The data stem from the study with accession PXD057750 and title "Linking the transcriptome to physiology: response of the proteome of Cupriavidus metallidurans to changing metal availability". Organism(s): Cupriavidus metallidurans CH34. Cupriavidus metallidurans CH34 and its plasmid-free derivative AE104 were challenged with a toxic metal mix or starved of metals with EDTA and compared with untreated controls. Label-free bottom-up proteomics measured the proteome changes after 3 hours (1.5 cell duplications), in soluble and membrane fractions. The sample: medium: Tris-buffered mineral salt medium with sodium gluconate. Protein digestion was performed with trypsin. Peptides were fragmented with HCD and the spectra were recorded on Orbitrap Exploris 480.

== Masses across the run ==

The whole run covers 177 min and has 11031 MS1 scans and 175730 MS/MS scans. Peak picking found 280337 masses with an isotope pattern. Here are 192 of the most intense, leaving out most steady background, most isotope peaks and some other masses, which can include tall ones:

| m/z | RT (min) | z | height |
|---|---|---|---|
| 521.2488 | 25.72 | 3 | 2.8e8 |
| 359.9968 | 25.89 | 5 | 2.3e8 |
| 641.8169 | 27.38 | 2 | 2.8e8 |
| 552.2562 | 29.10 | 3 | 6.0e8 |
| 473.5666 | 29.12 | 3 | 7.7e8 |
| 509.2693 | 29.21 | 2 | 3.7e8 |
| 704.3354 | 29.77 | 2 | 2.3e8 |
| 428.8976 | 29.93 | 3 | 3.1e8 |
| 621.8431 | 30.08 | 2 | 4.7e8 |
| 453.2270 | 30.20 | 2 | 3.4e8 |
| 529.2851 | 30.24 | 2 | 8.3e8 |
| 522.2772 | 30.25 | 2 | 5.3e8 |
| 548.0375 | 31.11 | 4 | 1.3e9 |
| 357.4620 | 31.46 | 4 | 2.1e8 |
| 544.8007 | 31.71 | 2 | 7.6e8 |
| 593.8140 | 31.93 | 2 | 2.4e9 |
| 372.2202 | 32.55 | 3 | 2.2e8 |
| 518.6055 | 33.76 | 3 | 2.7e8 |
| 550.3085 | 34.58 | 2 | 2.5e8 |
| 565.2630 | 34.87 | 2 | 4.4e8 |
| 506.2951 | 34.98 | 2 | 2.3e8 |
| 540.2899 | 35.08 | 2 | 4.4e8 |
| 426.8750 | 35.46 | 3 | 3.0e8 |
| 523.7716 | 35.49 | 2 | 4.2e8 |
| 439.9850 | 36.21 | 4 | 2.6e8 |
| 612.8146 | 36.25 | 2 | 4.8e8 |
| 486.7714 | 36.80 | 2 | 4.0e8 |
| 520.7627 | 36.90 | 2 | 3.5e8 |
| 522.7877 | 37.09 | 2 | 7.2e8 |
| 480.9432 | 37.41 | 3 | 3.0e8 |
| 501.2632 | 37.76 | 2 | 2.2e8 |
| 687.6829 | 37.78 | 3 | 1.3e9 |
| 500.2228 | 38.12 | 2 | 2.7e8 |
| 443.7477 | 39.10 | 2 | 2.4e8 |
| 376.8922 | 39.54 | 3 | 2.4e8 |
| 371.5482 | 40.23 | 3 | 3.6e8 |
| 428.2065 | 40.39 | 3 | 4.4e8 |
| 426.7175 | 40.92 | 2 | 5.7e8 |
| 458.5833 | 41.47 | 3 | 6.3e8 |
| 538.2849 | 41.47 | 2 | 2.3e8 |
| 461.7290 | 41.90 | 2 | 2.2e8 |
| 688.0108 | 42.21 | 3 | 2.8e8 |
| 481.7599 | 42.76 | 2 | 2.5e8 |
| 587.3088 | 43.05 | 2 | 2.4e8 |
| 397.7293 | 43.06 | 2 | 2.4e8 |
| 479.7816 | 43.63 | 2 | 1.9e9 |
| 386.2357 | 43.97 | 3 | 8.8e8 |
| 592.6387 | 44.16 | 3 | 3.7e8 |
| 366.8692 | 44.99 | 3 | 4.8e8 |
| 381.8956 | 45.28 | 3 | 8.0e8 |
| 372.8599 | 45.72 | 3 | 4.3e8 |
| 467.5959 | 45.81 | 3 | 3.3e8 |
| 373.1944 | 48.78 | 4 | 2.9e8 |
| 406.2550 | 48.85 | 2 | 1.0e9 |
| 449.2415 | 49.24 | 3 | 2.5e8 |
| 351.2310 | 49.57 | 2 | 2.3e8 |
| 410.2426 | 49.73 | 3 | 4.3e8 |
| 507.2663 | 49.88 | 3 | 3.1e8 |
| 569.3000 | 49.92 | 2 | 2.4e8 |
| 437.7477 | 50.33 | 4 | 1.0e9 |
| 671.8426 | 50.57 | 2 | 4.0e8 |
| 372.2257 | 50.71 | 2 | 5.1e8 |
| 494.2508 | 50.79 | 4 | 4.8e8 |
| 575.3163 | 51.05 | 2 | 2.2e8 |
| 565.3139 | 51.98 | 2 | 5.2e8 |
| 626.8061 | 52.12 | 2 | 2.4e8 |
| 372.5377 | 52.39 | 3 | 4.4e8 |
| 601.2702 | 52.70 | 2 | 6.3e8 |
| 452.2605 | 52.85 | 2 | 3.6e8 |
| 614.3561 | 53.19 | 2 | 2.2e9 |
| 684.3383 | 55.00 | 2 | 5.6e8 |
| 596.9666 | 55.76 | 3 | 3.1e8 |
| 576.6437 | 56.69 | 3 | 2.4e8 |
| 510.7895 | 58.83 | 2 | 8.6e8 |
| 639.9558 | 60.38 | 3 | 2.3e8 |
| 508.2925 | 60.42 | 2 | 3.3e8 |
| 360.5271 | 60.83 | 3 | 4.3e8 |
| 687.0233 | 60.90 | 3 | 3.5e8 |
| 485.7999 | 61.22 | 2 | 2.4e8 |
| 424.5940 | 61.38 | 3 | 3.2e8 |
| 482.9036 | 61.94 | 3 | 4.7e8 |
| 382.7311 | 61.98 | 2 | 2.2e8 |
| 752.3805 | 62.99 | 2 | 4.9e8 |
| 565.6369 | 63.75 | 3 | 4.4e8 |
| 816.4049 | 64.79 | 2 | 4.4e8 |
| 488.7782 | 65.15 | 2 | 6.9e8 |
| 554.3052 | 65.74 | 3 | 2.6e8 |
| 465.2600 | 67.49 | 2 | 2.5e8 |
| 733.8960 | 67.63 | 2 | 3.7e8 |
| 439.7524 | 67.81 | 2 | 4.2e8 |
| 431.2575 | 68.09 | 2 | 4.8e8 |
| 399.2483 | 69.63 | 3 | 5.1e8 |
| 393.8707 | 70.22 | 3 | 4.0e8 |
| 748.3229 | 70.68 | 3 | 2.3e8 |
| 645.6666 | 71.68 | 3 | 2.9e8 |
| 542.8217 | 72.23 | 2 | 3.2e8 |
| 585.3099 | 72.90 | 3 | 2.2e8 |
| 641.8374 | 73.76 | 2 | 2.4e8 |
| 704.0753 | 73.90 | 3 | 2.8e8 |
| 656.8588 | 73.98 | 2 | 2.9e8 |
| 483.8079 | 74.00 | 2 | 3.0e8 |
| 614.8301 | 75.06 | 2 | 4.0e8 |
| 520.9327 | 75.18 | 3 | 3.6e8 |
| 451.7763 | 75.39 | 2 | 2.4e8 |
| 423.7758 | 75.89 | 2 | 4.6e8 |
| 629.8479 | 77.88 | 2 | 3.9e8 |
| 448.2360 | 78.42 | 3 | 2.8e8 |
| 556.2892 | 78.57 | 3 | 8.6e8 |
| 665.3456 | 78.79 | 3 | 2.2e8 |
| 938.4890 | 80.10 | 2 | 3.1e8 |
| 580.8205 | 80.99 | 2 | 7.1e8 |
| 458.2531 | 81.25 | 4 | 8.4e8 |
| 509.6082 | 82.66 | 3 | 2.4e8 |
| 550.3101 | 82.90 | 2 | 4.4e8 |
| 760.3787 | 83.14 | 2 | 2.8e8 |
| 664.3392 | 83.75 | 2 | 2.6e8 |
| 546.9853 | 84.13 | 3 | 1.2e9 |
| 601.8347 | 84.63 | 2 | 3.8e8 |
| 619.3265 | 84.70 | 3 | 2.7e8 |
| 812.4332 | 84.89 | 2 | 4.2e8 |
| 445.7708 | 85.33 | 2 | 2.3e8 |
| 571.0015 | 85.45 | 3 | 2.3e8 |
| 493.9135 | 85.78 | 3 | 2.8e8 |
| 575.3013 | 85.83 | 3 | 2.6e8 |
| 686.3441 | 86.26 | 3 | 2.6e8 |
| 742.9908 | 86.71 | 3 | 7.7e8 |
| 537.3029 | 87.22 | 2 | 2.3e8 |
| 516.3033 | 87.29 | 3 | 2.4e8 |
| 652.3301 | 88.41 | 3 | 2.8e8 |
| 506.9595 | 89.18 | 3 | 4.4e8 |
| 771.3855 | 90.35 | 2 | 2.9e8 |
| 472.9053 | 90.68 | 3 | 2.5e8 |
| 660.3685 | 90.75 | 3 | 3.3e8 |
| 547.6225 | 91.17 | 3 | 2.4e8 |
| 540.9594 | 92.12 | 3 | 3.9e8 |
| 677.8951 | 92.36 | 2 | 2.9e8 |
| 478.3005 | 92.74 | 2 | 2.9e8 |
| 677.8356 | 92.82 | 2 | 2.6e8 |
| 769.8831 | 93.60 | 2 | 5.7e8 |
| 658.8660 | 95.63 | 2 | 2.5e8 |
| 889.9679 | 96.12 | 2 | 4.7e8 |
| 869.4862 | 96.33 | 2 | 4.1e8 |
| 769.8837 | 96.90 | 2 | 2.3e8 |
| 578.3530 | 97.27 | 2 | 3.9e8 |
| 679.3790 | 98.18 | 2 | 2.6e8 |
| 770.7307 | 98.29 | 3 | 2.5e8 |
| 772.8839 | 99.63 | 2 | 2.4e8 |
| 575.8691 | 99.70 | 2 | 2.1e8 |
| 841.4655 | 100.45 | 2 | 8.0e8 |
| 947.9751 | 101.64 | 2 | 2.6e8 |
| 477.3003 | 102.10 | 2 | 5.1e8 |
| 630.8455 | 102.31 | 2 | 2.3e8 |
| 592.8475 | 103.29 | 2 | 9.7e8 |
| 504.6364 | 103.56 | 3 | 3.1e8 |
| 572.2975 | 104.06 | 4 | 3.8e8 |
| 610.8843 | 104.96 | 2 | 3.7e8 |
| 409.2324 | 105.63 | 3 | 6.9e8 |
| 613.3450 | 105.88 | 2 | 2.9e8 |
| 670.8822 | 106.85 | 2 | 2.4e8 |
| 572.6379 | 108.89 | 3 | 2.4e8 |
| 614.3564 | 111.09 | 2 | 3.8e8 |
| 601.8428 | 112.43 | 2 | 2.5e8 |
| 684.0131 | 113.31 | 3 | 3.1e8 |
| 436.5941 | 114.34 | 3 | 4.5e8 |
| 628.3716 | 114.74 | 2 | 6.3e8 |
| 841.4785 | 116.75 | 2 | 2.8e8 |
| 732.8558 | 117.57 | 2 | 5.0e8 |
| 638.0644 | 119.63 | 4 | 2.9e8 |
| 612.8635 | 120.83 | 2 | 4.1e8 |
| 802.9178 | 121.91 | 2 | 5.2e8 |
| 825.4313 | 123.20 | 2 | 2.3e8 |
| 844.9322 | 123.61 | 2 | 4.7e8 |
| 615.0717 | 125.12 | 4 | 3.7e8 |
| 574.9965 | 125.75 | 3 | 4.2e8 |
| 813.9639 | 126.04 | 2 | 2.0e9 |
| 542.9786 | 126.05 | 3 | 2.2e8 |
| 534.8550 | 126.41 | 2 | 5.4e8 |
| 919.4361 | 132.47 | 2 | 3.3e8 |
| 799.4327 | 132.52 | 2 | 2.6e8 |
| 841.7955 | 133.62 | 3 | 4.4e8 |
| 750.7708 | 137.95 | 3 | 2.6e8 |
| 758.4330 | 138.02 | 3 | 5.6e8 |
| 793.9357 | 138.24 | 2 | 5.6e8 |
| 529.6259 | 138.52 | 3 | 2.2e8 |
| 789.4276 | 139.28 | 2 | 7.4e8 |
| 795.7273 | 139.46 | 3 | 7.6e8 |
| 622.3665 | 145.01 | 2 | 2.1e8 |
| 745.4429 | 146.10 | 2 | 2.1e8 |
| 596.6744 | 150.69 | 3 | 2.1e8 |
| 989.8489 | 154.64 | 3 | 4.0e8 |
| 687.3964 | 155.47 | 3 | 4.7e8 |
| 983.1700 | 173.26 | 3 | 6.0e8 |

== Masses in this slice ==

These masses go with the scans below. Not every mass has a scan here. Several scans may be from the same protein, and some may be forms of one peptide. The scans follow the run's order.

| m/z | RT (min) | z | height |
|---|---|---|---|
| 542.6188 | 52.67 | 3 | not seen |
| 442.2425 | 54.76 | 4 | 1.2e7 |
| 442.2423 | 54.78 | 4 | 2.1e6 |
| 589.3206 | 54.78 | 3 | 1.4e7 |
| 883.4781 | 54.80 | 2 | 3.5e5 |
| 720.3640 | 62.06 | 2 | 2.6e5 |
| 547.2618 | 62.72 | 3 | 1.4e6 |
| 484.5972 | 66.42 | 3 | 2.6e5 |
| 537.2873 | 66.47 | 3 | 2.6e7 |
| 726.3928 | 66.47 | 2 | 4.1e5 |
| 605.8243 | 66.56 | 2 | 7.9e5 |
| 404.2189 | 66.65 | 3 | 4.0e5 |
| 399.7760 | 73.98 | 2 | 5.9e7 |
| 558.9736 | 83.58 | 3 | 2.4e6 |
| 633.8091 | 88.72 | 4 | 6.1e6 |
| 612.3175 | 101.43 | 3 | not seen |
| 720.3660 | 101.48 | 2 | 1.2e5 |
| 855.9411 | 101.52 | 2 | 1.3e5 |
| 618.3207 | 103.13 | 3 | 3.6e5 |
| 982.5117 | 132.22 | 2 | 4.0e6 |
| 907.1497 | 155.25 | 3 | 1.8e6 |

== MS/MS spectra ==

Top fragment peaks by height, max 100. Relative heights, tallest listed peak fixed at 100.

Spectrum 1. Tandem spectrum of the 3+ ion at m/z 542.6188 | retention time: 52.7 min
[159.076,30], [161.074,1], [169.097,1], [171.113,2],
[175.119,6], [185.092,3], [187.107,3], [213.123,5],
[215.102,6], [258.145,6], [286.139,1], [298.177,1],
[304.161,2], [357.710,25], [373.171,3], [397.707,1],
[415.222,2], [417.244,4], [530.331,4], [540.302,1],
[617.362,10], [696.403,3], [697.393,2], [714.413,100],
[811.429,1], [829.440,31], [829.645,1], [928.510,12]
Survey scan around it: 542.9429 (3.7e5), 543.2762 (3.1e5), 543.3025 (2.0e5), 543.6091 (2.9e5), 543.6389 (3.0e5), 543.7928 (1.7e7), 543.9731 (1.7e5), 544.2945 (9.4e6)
Fragment assignments: 175.119 is y1, 829.440 is y9, 415.222 is y9++, 540.302 is y11++, 159.076 is b2, 811.429 is y9-H2O
Sequence: GTQLM(ox)LHEVAGVGAAR
Reliability: very likely
Protein: Probable cytosol aminopeptidase (pepA, Q1LJJ6)

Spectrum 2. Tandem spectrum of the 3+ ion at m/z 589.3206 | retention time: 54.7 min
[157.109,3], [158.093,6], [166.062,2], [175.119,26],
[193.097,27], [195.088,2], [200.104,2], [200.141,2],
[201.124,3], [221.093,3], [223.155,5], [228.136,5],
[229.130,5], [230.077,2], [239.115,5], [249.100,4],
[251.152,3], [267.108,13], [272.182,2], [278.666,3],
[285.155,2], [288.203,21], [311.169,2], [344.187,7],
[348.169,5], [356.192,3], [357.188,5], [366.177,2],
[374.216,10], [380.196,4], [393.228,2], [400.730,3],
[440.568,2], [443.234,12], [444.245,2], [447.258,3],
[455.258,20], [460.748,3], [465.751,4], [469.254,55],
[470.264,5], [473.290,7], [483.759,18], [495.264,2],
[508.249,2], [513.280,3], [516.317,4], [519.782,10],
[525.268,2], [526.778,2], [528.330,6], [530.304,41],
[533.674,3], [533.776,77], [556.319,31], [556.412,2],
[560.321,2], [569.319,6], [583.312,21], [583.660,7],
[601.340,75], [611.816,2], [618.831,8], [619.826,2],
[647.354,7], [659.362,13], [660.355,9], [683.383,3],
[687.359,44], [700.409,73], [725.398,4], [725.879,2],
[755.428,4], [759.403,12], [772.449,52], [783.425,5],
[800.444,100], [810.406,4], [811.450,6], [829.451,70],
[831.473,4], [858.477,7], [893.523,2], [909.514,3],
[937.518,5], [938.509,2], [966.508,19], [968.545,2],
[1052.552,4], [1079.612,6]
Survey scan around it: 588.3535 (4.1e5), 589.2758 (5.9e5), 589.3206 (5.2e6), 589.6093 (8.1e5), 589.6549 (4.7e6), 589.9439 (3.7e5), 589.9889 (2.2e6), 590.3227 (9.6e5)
Fragment assignments: 175.119 is y1, 374.216 is y4, 473.290 is y5, 530.304 is y6, 601.340 is y7, 700.409 is y8, 829.451 is y9, 966.508 is y10, 483.759 is y10++, 158.093 is b3++, 443.234 is b4, 556.319 is b5, 278.666 is b5++, 687.359 is b6, 344.187 is b6++, 800.444 is b7, 400.730 is b7++, 937.518 is b8, 469.254 is b8++, 533.776 is b9++, 583.312 is b10++, 618.831 is b11++, 157.109 is y1-H2O, 229.130 is y2-NH3, 357.188 is y4-NH3, 513.280 is y6-NH3, 683.383 is y8-NH3, 811.450 is y9-H2O, 783.425 is b7-NH3, 460.748 is b8-NH3++, 525.268 is b9-NH3++, 659.362 is a6, 772.449 is a7, 909.514 is a8, 200.104 is int GAA, 223.155 is int LH-CO, 228.136 is int VAG, 239.115 is int HE-CO, 249.100 is int HE-H2O, 251.152 is int LH, 267.108 is int HE, 285.155 is int AGVG, 366.177 is int HEV
Sequence: RGTQLMLHEVAGVGAAR
Reliability: near certain
Protein: Probable cytosol aminopeptidase (pepA, Q1LJJ6)

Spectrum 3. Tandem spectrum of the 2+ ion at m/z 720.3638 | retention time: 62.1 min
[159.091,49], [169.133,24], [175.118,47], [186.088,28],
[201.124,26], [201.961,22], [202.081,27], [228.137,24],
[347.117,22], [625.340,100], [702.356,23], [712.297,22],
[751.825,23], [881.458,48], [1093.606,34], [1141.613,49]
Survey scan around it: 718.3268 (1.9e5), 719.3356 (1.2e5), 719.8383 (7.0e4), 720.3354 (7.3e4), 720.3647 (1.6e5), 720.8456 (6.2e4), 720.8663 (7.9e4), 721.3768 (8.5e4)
Fragment assignments: 175.118 is y1, 625.340 is y5, 881.458 is y7, 1093.606 is y9, 347.117 is b2, 159.091 is immonium W
Sequence: WC(cam)LVQQPPQQR
Reliability: very likely
Protein: Probable cytosol aminopeptidase (pepA, Q1LJJ6)

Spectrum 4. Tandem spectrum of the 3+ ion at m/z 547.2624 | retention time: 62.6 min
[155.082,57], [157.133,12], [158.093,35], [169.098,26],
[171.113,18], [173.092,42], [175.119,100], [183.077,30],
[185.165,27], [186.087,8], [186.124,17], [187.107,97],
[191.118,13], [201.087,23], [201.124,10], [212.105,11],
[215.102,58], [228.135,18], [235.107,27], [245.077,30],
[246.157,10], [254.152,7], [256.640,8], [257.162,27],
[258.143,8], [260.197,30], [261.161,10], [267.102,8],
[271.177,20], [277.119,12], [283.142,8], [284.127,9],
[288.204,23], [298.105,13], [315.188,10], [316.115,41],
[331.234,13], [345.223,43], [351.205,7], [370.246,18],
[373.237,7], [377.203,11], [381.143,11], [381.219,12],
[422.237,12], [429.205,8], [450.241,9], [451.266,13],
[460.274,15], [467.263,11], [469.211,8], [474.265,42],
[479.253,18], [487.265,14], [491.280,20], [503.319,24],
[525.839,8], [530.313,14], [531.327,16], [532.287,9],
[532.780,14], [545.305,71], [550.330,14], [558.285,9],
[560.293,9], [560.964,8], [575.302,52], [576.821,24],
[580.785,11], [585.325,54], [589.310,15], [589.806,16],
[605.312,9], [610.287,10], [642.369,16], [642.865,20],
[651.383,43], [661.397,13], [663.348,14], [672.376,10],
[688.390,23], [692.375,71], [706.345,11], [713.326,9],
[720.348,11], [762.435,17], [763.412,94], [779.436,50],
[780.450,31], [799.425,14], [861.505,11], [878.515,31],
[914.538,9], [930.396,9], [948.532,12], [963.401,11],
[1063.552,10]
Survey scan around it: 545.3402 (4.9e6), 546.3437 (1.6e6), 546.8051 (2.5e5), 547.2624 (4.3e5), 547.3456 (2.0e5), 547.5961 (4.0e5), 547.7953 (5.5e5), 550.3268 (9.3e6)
Fragment assignments: 175.119 is y1, 345.223 is y3, 474.265 is y4, 545.305 is y5, 692.375 is y6, 763.412 is y7, 948.532 is y8, 1063.552 is y9, 532.287 is y9++, 589.310 is y10++, 720.348 is y12++, 201.087 is b2, 316.115 is b3, 158.093 is y1-NH3, 257.162 is y2-NH3, 580.785 is y10-NH3++, 183.077 is b2-H2O, 298.105 is b3-H2O, 930.396 is b8-H2O, 173.092 is a2, 589.806 is y10++ isotope
Sequence: EADFNDK(cam)AFAEAVR
Reliability: likely
Protein: Probable cytosol aminopeptidase (pepA, Q1LJJ6), if the peptide is right

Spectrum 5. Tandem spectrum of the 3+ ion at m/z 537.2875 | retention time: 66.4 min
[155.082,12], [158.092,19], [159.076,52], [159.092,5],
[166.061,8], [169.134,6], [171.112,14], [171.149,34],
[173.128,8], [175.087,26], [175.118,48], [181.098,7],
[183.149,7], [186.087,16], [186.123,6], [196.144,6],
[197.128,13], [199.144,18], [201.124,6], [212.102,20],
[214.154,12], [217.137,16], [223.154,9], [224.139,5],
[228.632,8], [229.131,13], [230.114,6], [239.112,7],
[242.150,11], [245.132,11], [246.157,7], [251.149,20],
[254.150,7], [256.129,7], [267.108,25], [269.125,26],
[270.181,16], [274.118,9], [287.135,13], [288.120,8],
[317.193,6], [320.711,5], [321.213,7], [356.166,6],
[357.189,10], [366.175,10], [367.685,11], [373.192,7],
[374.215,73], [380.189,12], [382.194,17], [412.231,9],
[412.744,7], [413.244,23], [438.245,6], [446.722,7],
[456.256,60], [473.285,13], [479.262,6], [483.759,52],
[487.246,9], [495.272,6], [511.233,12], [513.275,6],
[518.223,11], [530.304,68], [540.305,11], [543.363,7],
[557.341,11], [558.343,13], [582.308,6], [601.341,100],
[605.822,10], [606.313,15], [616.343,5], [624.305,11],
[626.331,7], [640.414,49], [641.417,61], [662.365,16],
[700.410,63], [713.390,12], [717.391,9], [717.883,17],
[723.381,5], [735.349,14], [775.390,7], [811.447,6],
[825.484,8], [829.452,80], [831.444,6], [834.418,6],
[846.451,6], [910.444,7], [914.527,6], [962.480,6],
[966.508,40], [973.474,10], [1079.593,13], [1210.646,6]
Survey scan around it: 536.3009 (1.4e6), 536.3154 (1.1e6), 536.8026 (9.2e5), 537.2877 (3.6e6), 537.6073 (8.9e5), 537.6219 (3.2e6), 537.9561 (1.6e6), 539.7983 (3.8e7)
Relative to scan 1, the neutral mass is about 15.99 Da lighter. Shared peaks include that scan's b2, y1, y9 and y11++.
Fragment assignments: 175.118 is y1, 246.157 is y2, 317.193 is y3, 374.215 is y4, 473.285 is y5, 530.304 is y6, 601.341 is y7, 700.410 is y8, 829.452 is y9, 966.508 is y10, 483.759 is y10++, 1079.593 is y11, 540.305 is y11++, 1210.646 is y12, 605.822 is y12++, 662.365 is y13++, 159.076 is b2, 287.135 is b3, 910.444 is b8, 158.092 is y1-NH3, 229.131 is y2-NH3, 357.189 is y4-NH3, 456.256 is y5-NH3, 228.632 is y5-NH3++, 513.275 is y6-NH3, 811.447 is y9-H2O, 717.391 is y14-H2O++, 717.883 is y14-NH3++, 269.125 is b3-H2O, 626.331 is b6-H2O, 446.722 is b8-H2O++, 171.112 is int VA, 212.102 is int TQ-H2O, 214.154 is int QL-CO, 217.137 is int LM-CO, 223.154 is int LH-CO, 230.114 is int TQ, 239.112 is int HE-CO, 242.150 is int QL, 245.132 is int LM, 251.149 is int LH, 267.108 is int HE, 366.175 is int HEV, 373.192 is int QLM, 382.194 is int MLH, 479.262 is int LHEV, 495.272 is int LMLH, 511.233 is int MLHE
Sequence: GTQLMLHEVAGVGAAR
Reliability: near certain
Protein: Probable cytosol aminopeptidase (pepA, Q1LJJ6)

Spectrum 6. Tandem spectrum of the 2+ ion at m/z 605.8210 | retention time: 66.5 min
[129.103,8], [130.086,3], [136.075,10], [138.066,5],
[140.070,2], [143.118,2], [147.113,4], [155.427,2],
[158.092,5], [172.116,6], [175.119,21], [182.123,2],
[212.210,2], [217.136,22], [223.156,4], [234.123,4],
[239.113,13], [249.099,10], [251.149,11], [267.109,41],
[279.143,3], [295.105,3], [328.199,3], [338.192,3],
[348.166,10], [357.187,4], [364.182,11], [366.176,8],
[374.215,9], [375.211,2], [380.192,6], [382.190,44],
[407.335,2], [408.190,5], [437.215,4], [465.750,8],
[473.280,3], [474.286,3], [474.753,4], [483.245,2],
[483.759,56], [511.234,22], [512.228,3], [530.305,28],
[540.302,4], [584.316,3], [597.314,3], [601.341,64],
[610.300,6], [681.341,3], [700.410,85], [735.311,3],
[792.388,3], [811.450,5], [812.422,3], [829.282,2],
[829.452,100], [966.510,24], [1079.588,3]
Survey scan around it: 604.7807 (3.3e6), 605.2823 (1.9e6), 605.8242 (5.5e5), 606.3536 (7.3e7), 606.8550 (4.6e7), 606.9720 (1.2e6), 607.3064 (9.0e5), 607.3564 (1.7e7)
Against scan 5, the neutral mass is about 399.21 Da lighter. Shared peaks include that scan's y6, y7, y8, y9, y10, y10++, y11 and y11++. Shifted by that mass: that scan's b8 to 511.234 (b4 here).
Fragment assignments: 175.119 is y1, 374.215 is y4, 473.280 is y5, 530.305 is y6, 601.341 is y7, 700.410 is y8, 829.452 is y9, 966.510 is y10, 483.759 is y10++, 1079.588 is y11, 540.302 is y11++, 382.190 is b3, 511.234 is b4, 610.300 is b5, 681.341 is b6, 483.245 is b10++, 158.092 is y1-NH3, 357.187 is y4-NH3, 584.316 is y7-NH3, 812.422 is y9-NH3, 474.753 is y10-H2O++, 364.182 is b3-H2O, 217.136 is a2, 223.156 is int LH-CO, 239.113 is int HE-CO, 249.099 is int HE-H2O, 251.149 is int LH, 267.109 is int HE, 348.166 is int HEV-H2O, 366.176 is int HEV, 380.192 is int LHE, 437.215 is int HEVA
Sequence: MLHEVAGVGAAR
Reliability: near certain
Protein: Probable cytosol aminopeptidase (pepA, Q1LJJ6)

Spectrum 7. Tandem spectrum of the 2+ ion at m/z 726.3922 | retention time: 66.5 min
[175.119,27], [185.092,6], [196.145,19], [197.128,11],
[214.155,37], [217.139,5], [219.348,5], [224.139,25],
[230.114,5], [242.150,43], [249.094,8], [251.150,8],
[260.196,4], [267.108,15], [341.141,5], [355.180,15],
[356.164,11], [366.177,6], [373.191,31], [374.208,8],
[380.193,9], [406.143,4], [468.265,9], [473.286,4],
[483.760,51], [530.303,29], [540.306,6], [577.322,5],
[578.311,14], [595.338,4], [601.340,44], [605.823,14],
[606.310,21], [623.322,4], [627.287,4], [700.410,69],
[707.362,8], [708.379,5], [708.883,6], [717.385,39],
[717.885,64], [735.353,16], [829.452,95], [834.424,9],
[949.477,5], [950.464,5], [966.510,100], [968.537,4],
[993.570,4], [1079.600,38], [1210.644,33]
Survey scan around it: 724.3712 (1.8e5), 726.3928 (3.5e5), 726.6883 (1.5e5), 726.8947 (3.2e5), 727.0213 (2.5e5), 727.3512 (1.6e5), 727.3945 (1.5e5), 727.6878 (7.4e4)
Against scan 5, the neutral mass is about 158.07 Da lighter. The two peak together, so the shorter may have broken off the longer in the ion source. Recurring here: scan 5's y8, y9, y10, y10++, y11, y11++, y12 and y12++.
Fragment assignments: 175.119 is y1, 473.286 is y5, 530.303 is y6, 601.340 is y7, 700.410 is y8, 829.452 is y9, 966.510 is y10, 483.760 is y10++, 1079.600 is y11, 540.306 is y11++, 1210.644 is y12, 605.823 is y12++, 242.150 is b2, 373.191 is b3, 949.477 is y10-NH3, 224.139 is b2-H2O, 355.180 is b3-H2O, 356.164 is b3-NH3, 468.265 is b4-H2O, 606.310 is b5-NH3, 735.353 is b6-NH3, 834.424 is b7-NH3, 214.155 is a2, 717.385 is precursor-H2O++, 717.885 is precursor-NH3++, 251.150 is int LH, 267.108 is int HE, 366.177 is int HEV, 380.193 is int LHE
Sequence: QLMLHEVAGVGAAR
Reliability: near certain
Protein: Probable cytosol aminopeptidase (pepA, Q1LJJ6)

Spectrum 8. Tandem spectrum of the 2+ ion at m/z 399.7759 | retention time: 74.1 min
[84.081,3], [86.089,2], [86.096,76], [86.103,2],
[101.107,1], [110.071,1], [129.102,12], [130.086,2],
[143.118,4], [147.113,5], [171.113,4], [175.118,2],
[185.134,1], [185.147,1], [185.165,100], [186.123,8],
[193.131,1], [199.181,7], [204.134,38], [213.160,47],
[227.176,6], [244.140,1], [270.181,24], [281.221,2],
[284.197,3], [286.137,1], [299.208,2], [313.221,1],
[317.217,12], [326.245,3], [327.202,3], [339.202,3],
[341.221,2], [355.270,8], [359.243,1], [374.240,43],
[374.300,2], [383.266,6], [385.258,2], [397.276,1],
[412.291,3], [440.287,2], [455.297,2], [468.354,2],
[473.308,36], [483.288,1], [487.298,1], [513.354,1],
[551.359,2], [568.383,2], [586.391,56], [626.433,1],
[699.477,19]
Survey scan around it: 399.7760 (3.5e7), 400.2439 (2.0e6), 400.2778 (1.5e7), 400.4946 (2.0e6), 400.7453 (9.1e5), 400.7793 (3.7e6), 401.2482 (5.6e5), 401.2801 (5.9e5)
Fragment assignments: 147.113 is y1, 204.134 is y2, 317.217 is y3, 374.240 is y4, 473.308 is y5, 586.391 is y6, 699.477 is y7, 213.160 is b2, 326.245 is b3, 129.102 is y1-H2O, 130.086 is y1-NH3, 186.123 is y2-H2O, 299.208 is y3-H2O, 185.165 is a2, 143.118 is int GL-CO, 171.113 is int GL, 199.181 is int LL-CO, 227.176 is int LL, 270.181 is int LVG, 327.202 is int VGLG, 383.266 is int LLVG, 84.081 is immonium K-NH3, 86.096 is immonium L/I, 101.107 is immonium K
Sequence: VLLVGLGK
Reliability: near certain
Protein: Probable cytosol aminopeptidase (pepA, Q1LJJ6)

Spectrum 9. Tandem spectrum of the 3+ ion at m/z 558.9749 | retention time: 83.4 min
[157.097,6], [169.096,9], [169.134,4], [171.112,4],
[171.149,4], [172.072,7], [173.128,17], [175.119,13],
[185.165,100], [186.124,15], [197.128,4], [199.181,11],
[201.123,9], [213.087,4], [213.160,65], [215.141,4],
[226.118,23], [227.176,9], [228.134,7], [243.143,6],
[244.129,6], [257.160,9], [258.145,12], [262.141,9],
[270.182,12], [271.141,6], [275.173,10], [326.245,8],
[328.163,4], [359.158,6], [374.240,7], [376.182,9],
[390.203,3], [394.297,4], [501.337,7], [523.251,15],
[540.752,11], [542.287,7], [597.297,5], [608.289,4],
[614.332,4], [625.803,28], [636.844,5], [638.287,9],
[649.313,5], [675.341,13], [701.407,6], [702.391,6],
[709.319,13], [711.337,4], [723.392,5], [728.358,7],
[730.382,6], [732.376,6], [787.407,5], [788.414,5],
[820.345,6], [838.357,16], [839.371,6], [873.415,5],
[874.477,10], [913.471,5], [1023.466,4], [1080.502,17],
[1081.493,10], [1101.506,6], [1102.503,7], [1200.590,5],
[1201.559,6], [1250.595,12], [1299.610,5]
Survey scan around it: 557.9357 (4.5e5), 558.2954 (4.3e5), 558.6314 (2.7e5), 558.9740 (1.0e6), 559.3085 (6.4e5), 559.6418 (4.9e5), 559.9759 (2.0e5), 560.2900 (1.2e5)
Relative to scan 8, the neutral mass is about 876.37 Da heavier. Recurring here: that scan's b2 and b3. Shifted by that mass: scan 8's y1 to 1023.466 (y8 here), y2 to 1080.502 (y9 here), y4 to 1250.595 (y11 here).
Fragment assignments: 262.141 is y2, 376.182 is y3, 523.251 is y4, 638.287 is y5, 709.319 is y6, 838.357 is y7, 1023.466 is y8, 1080.502 is y9, 540.752 is y9++, 597.297 is y10++, 1250.595 is y11, 625.803 is y11++, 675.341 is y12++, 788.414 is y14++, 213.160 is b2, 326.245 is b3, 244.129 is y2-H2O, 359.158 is y3-NH3, 820.345 is y7-H2O, 185.165 is a2, 157.097 is int VG, 171.112 is int GL, 199.181 is int LL-CO, 227.176 is int LL, 228.134 is int GLG, 243.143 is int GK(cam), 270.182 is int LVG
Sequence: VLLVGLGK(cam)EADFNDK
Reliability: very likely
Protein: Probable cytosol aminopeptidase (pepA, Q1LJJ6)

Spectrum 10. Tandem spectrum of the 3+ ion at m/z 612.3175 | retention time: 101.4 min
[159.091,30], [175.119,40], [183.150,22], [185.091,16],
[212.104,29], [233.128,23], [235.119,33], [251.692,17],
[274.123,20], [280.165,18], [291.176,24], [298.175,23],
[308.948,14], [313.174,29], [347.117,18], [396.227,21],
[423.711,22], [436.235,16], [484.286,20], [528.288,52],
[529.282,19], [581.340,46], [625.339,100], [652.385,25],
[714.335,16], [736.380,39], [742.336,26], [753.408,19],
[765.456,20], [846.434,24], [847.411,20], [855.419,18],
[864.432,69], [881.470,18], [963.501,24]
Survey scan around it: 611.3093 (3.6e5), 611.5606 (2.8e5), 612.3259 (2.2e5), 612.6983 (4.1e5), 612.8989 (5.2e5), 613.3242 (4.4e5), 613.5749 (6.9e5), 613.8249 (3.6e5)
Against scan 3, the neutral mass is about 395.22 Da heavier. The peaks in common include scan 3's y1, y5 and y7. Moved by the same mass: that scan's b2 to 742.336 (b7 here).
Fragment assignments: 175.119 is y1, 528.288 is y4, 625.339 is y5, 313.174 is y5++, 753.408 is y6, 881.470 is y7, 212.104 is b3, 396.227 is b5, 742.336 is b7, 855.419 is b8, 736.380 is y6-NH3, 864.432 is y7-NH3, 963.501 is y8-NH3, 274.123 is int C(cam)L, 347.117 is int WC(cam), 159.091 is immonium W
Sequence: AAS(-h2o)ALWC(cam)LVQQPPQQR
Reliability: likely
Protein: Probable cytosol aminopeptidase (pepA, Q1LJJ6), if the peptide is right

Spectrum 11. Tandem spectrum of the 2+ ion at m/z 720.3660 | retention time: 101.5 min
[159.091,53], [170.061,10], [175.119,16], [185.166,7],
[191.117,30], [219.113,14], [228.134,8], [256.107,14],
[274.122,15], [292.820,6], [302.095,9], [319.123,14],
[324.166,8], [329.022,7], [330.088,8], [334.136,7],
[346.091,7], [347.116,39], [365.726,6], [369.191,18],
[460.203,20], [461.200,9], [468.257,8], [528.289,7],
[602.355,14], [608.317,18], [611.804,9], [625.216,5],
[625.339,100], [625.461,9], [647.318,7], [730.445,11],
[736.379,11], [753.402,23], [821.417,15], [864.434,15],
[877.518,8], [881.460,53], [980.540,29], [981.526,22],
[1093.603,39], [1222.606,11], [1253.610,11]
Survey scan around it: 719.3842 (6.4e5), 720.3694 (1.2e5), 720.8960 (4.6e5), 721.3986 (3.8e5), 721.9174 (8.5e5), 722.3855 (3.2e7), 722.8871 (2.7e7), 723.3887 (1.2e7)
Same precursor as scan 3, but 39 min later. Recurring here: that scan's b2, y1, y5, y7 and y9.
Fragment assignments: 175.119 is y1, 528.289 is y4, 625.339 is y5, 753.402 is y6, 881.460 is y7, 980.540 is y8, 1093.603 is y9, 347.116 is b2, 460.203 is b3, 608.317 is y5-NH3, 736.379 is y6-NH3, 864.434 is y7-NH3, 319.123 is a2, 228.134 is int VQ, 274.122 is int C(cam)L, 159.091 is immonium W
Sequence: WC(cam)LVQQPPQQR
Reliability: near certain
Protein: Probable cytosol aminopeptidase (pepA, Q1LJJ6)

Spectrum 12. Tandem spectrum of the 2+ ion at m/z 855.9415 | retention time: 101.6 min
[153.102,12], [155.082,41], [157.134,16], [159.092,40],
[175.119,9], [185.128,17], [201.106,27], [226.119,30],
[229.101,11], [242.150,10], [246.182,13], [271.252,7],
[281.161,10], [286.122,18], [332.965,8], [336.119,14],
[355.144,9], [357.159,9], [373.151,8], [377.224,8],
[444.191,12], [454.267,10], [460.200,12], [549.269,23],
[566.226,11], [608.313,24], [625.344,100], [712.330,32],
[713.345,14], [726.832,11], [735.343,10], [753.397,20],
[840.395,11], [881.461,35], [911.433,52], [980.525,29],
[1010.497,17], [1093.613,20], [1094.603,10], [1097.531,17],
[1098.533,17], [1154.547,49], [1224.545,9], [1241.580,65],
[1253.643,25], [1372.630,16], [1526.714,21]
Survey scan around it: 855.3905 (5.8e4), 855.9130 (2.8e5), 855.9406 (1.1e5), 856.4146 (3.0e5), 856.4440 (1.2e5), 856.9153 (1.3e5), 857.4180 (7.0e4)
Relative to scan 11, the neutral mass is about 271.15 Da heavier. The peaks in common include that scan's y1, y5, y6, y7, y8 and y9.
Fragment assignments: 175.119 is y1, 625.344 is y5, 753.397 is y6, 881.461 is y7, 980.525 is y8, 1093.613 is y9, 1253.643 is y10, 608.313 is y5-NH3, 713.345 is b6-H2O, 460.200 is int LWC(cam), 159.092 is immonium W
Sequence: SALWC(cam)LVQQPPQQR
Reliability: near certain
Protein: Probable cytosol aminopeptidase (pepA, Q1LJJ6)

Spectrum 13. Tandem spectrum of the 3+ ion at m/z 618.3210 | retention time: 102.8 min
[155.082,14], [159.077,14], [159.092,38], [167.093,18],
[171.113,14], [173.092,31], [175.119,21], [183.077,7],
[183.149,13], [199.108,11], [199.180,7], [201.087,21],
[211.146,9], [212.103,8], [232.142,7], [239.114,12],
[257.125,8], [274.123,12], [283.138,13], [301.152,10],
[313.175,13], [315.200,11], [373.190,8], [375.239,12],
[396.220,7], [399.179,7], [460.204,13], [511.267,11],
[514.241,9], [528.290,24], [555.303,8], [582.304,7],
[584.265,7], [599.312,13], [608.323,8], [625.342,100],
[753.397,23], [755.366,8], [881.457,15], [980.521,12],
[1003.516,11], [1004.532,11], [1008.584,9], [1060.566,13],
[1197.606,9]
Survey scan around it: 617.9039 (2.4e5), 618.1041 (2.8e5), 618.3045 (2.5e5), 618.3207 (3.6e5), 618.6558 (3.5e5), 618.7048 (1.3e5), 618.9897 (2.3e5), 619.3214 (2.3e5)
Relative to scan 12, the neutral mass is about 142.07 Da heavier. Shared peaks include that scan's y1, y5, y6, y7 and y8.
Fragment assignments: 175.119 is y1, 528.290 is y4, 625.342 is y5, 313.175 is y5++, 753.397 is y6, 881.457 is y7, 980.521 is y8, 301.152 is b4, 511.267 is y4-NH3, 608.323 is y5-NH3, 212.103 is b3-H2O, 283.138 is b4-H2O, 396.220 is b5-H2O, 582.304 is b6-H2O, 159.077 is int AS, 257.125 is int QQ, 274.123 is int C(cam)L, 373.190 is int C(cam)LV, 460.204 is int LWC(cam), 159.092 is immonium W
Sequence: AASALWC(cam)LVQQPPQQR
Reliability: very likely
Protein: Probable cytosol aminopeptidase (pepA, Q1LJJ6)

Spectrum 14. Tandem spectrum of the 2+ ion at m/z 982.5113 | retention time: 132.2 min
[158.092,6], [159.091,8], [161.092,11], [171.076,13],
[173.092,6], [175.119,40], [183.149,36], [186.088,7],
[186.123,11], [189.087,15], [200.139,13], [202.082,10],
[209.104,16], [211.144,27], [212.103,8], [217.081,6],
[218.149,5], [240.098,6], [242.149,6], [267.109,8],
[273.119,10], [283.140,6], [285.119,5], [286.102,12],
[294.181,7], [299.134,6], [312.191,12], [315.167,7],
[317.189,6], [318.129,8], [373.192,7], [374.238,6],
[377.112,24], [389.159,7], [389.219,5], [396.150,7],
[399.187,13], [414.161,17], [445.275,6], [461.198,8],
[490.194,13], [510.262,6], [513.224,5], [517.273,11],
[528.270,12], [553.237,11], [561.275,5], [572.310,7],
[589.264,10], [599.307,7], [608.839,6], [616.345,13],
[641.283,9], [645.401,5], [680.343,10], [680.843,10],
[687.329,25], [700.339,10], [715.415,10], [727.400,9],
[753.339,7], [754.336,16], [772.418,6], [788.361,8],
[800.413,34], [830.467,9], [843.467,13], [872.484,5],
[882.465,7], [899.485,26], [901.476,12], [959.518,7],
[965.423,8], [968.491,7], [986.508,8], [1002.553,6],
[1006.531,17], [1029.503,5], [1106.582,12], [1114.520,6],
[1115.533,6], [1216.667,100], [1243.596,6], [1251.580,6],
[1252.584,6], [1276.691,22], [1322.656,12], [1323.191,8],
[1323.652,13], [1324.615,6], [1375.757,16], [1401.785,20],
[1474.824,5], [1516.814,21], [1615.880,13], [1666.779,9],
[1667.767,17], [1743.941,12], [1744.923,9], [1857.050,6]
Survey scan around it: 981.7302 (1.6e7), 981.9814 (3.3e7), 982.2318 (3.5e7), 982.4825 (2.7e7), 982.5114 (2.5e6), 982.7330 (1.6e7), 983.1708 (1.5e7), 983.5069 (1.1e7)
Fragment assignments: 218.149 is y2, 374.238 is y4, 445.275 is y5, 830.467 is y9, 959.518 is y10, 1106.582 is y11, 1276.691 is y13, 1375.757 is y14, 1474.824 is y15, 217.081 is b2, 377.112 is b3, 490.194 is b4, 589.264 is b5, 200.139 is y2-H2O, 189.087 is a2
Sequence: TDC(cam)LVVGLFEGQSLAGVAK
Reliability: very likely
Protein: Probable cytosol aminopeptidase (pepA, Q1LJJ6)

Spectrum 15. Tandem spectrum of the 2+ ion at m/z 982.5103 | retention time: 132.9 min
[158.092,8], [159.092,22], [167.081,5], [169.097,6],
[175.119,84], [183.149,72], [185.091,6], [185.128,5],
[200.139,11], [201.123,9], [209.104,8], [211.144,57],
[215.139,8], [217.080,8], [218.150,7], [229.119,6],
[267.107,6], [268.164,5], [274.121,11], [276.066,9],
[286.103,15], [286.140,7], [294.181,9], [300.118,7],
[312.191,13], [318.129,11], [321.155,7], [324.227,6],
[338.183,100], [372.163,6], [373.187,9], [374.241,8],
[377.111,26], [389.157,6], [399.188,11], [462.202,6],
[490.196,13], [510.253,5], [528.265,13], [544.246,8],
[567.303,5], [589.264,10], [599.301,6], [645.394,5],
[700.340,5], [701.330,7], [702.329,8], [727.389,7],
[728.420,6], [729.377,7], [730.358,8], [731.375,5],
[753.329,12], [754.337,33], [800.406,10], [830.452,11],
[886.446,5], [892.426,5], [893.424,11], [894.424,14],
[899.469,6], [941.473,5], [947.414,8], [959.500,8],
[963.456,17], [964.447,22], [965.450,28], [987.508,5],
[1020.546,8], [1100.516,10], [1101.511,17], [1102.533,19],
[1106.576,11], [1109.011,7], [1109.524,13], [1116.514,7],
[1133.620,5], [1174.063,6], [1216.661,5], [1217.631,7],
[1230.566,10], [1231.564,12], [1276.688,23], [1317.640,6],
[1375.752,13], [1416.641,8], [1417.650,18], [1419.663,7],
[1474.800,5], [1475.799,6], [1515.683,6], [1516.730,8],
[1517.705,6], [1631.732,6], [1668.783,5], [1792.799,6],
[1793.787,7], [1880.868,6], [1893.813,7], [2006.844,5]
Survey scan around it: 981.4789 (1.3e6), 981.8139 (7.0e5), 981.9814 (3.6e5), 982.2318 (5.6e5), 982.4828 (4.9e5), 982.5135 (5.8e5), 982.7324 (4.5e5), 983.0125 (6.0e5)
Same precursor as scan 14. The peaks in common include scan 14's b5, y2, y4, y10, y11, y13, y14 and y15.
Fragment assignments: 218.150 is y2, 374.241 is y4, 645.394 is y7, 959.500 is y10, 1106.576 is y11, 1276.688 is y13, 1375.752 is y14, 1474.800 is y15, 217.080 is b2, 377.111 is b3, 490.196 is b4, 589.264 is b5, 200.139 is y2-H2O, 201.123 is y2-NH3, 987.508 is b9-H2O, 462.202 is a4, 1475.799 is y15 isotope
Sequence: TDC(cam)LVVGLFEGQSLAGVAK
Reliability: very likely
Protein: Probable cytosol aminopeptidase (pepA, Q1LJJ6)

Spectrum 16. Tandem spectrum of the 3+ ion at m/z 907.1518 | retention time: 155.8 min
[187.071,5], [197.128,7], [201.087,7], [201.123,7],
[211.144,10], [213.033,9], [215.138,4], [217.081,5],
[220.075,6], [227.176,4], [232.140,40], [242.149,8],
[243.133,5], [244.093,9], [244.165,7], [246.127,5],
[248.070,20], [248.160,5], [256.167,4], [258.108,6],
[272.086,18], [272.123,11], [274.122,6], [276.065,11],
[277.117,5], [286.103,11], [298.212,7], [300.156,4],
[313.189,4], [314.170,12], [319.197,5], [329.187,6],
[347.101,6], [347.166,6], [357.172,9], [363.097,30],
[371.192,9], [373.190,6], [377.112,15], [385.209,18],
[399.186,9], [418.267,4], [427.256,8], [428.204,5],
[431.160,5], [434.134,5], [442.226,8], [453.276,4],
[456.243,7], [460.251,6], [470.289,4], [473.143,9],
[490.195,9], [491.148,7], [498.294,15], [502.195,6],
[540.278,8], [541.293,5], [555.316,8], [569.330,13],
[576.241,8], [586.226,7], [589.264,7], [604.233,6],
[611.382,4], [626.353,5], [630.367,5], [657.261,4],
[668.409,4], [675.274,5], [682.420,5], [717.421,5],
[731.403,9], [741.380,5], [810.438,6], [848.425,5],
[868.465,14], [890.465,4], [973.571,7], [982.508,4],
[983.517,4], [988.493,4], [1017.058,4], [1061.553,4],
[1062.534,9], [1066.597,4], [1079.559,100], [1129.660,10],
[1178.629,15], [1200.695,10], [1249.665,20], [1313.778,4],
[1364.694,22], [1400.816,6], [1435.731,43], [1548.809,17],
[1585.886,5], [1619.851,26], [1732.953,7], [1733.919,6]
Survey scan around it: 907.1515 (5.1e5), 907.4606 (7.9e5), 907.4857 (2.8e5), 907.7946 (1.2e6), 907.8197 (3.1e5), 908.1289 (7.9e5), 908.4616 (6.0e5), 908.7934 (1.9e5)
Fragment assignments: 248.160 is y2, 319.197 is y3, 418.267 is y4, 717.421 is y7, 973.571 is y9, 1129.660 is y11, 1200.695 is y12, 1313.778 is y13, 1400.816 is y14, 1585.886 is y16, 217.081 is b2, 377.112 is b3, 490.195 is b4, 589.264 is b5, 201.123 is y4-NH3++
Sequence: TDC(cam)LVVGLFEGQSLAGVAK(cam)ALDVATK
Reliability: toss-up
Protein: Probable cytosol aminopeptidase (pepA, Q1LJJ6), if the peptide is right

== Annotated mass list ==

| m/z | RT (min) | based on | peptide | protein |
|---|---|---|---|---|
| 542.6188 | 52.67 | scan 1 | GTQLM(ox)LHEVAGVGAAR | pepA |
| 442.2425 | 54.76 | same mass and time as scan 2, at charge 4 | RGTQLMLHEVAGVGAAR | pepA |
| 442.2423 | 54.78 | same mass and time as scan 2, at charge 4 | RGTQLMLHEVAGVGAAR | pepA |
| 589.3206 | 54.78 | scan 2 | RGTQLMLHEVAGVGAAR | pepA |
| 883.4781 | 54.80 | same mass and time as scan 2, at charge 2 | RGTQLMLHEVAGVGAAR | pepA |
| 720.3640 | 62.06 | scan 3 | WC(cam)LVQQPPQQR | pepA |
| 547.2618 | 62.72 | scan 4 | EADFNDK(cam)AFAEAVR (uncertain) | pepA, if the peptide is right |
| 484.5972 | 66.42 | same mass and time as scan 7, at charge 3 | QLMLHEVAGVGAAR | pepA |
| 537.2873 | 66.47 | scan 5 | GTQLMLHEVAGVGAAR | pepA |
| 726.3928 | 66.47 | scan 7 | QLMLHEVAGVGAAR | pepA |
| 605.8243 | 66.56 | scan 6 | MLHEVAGVGAAR | pepA |
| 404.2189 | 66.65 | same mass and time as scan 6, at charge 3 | MLHEVAGVGAAR | pepA |
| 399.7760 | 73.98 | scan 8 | VLLVGLGK | pepA |
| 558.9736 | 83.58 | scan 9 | VLLVGLGK(cam)EADFNDK | pepA |
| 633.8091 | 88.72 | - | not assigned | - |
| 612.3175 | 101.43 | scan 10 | AAS(-h2o)ALWC(cam)LVQQPPQQR (uncertain) | pepA, if the peptide is right |
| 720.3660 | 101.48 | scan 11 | WC(cam)LVQQPPQQR | pepA |
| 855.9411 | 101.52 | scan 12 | SALWC(cam)LVQQPPQQR | pepA |
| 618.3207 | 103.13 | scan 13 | AASALWC(cam)LVQQPPQQR | pepA |
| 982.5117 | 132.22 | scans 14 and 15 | TDC(cam)LVVGLFEGQSLAGVAK | pepA |
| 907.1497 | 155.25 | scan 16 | TDC(cam)LVVGLFEGQSLAGVAK(cam)ALDVATK (only a guess) | pepA, if the peptide is right |

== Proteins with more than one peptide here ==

- Scans 1, 2, 3, 5, 6, 7, 8, 9, 11, 12, 13, 14 and 15: 10 peptides of Probable cytosol aminopeptidase (pepA, Q1LJJ6). These scans cover residues 23-41, 64-95 and 113-128 of its 510 residues. Scans 4, 10 and 16 may belong here too.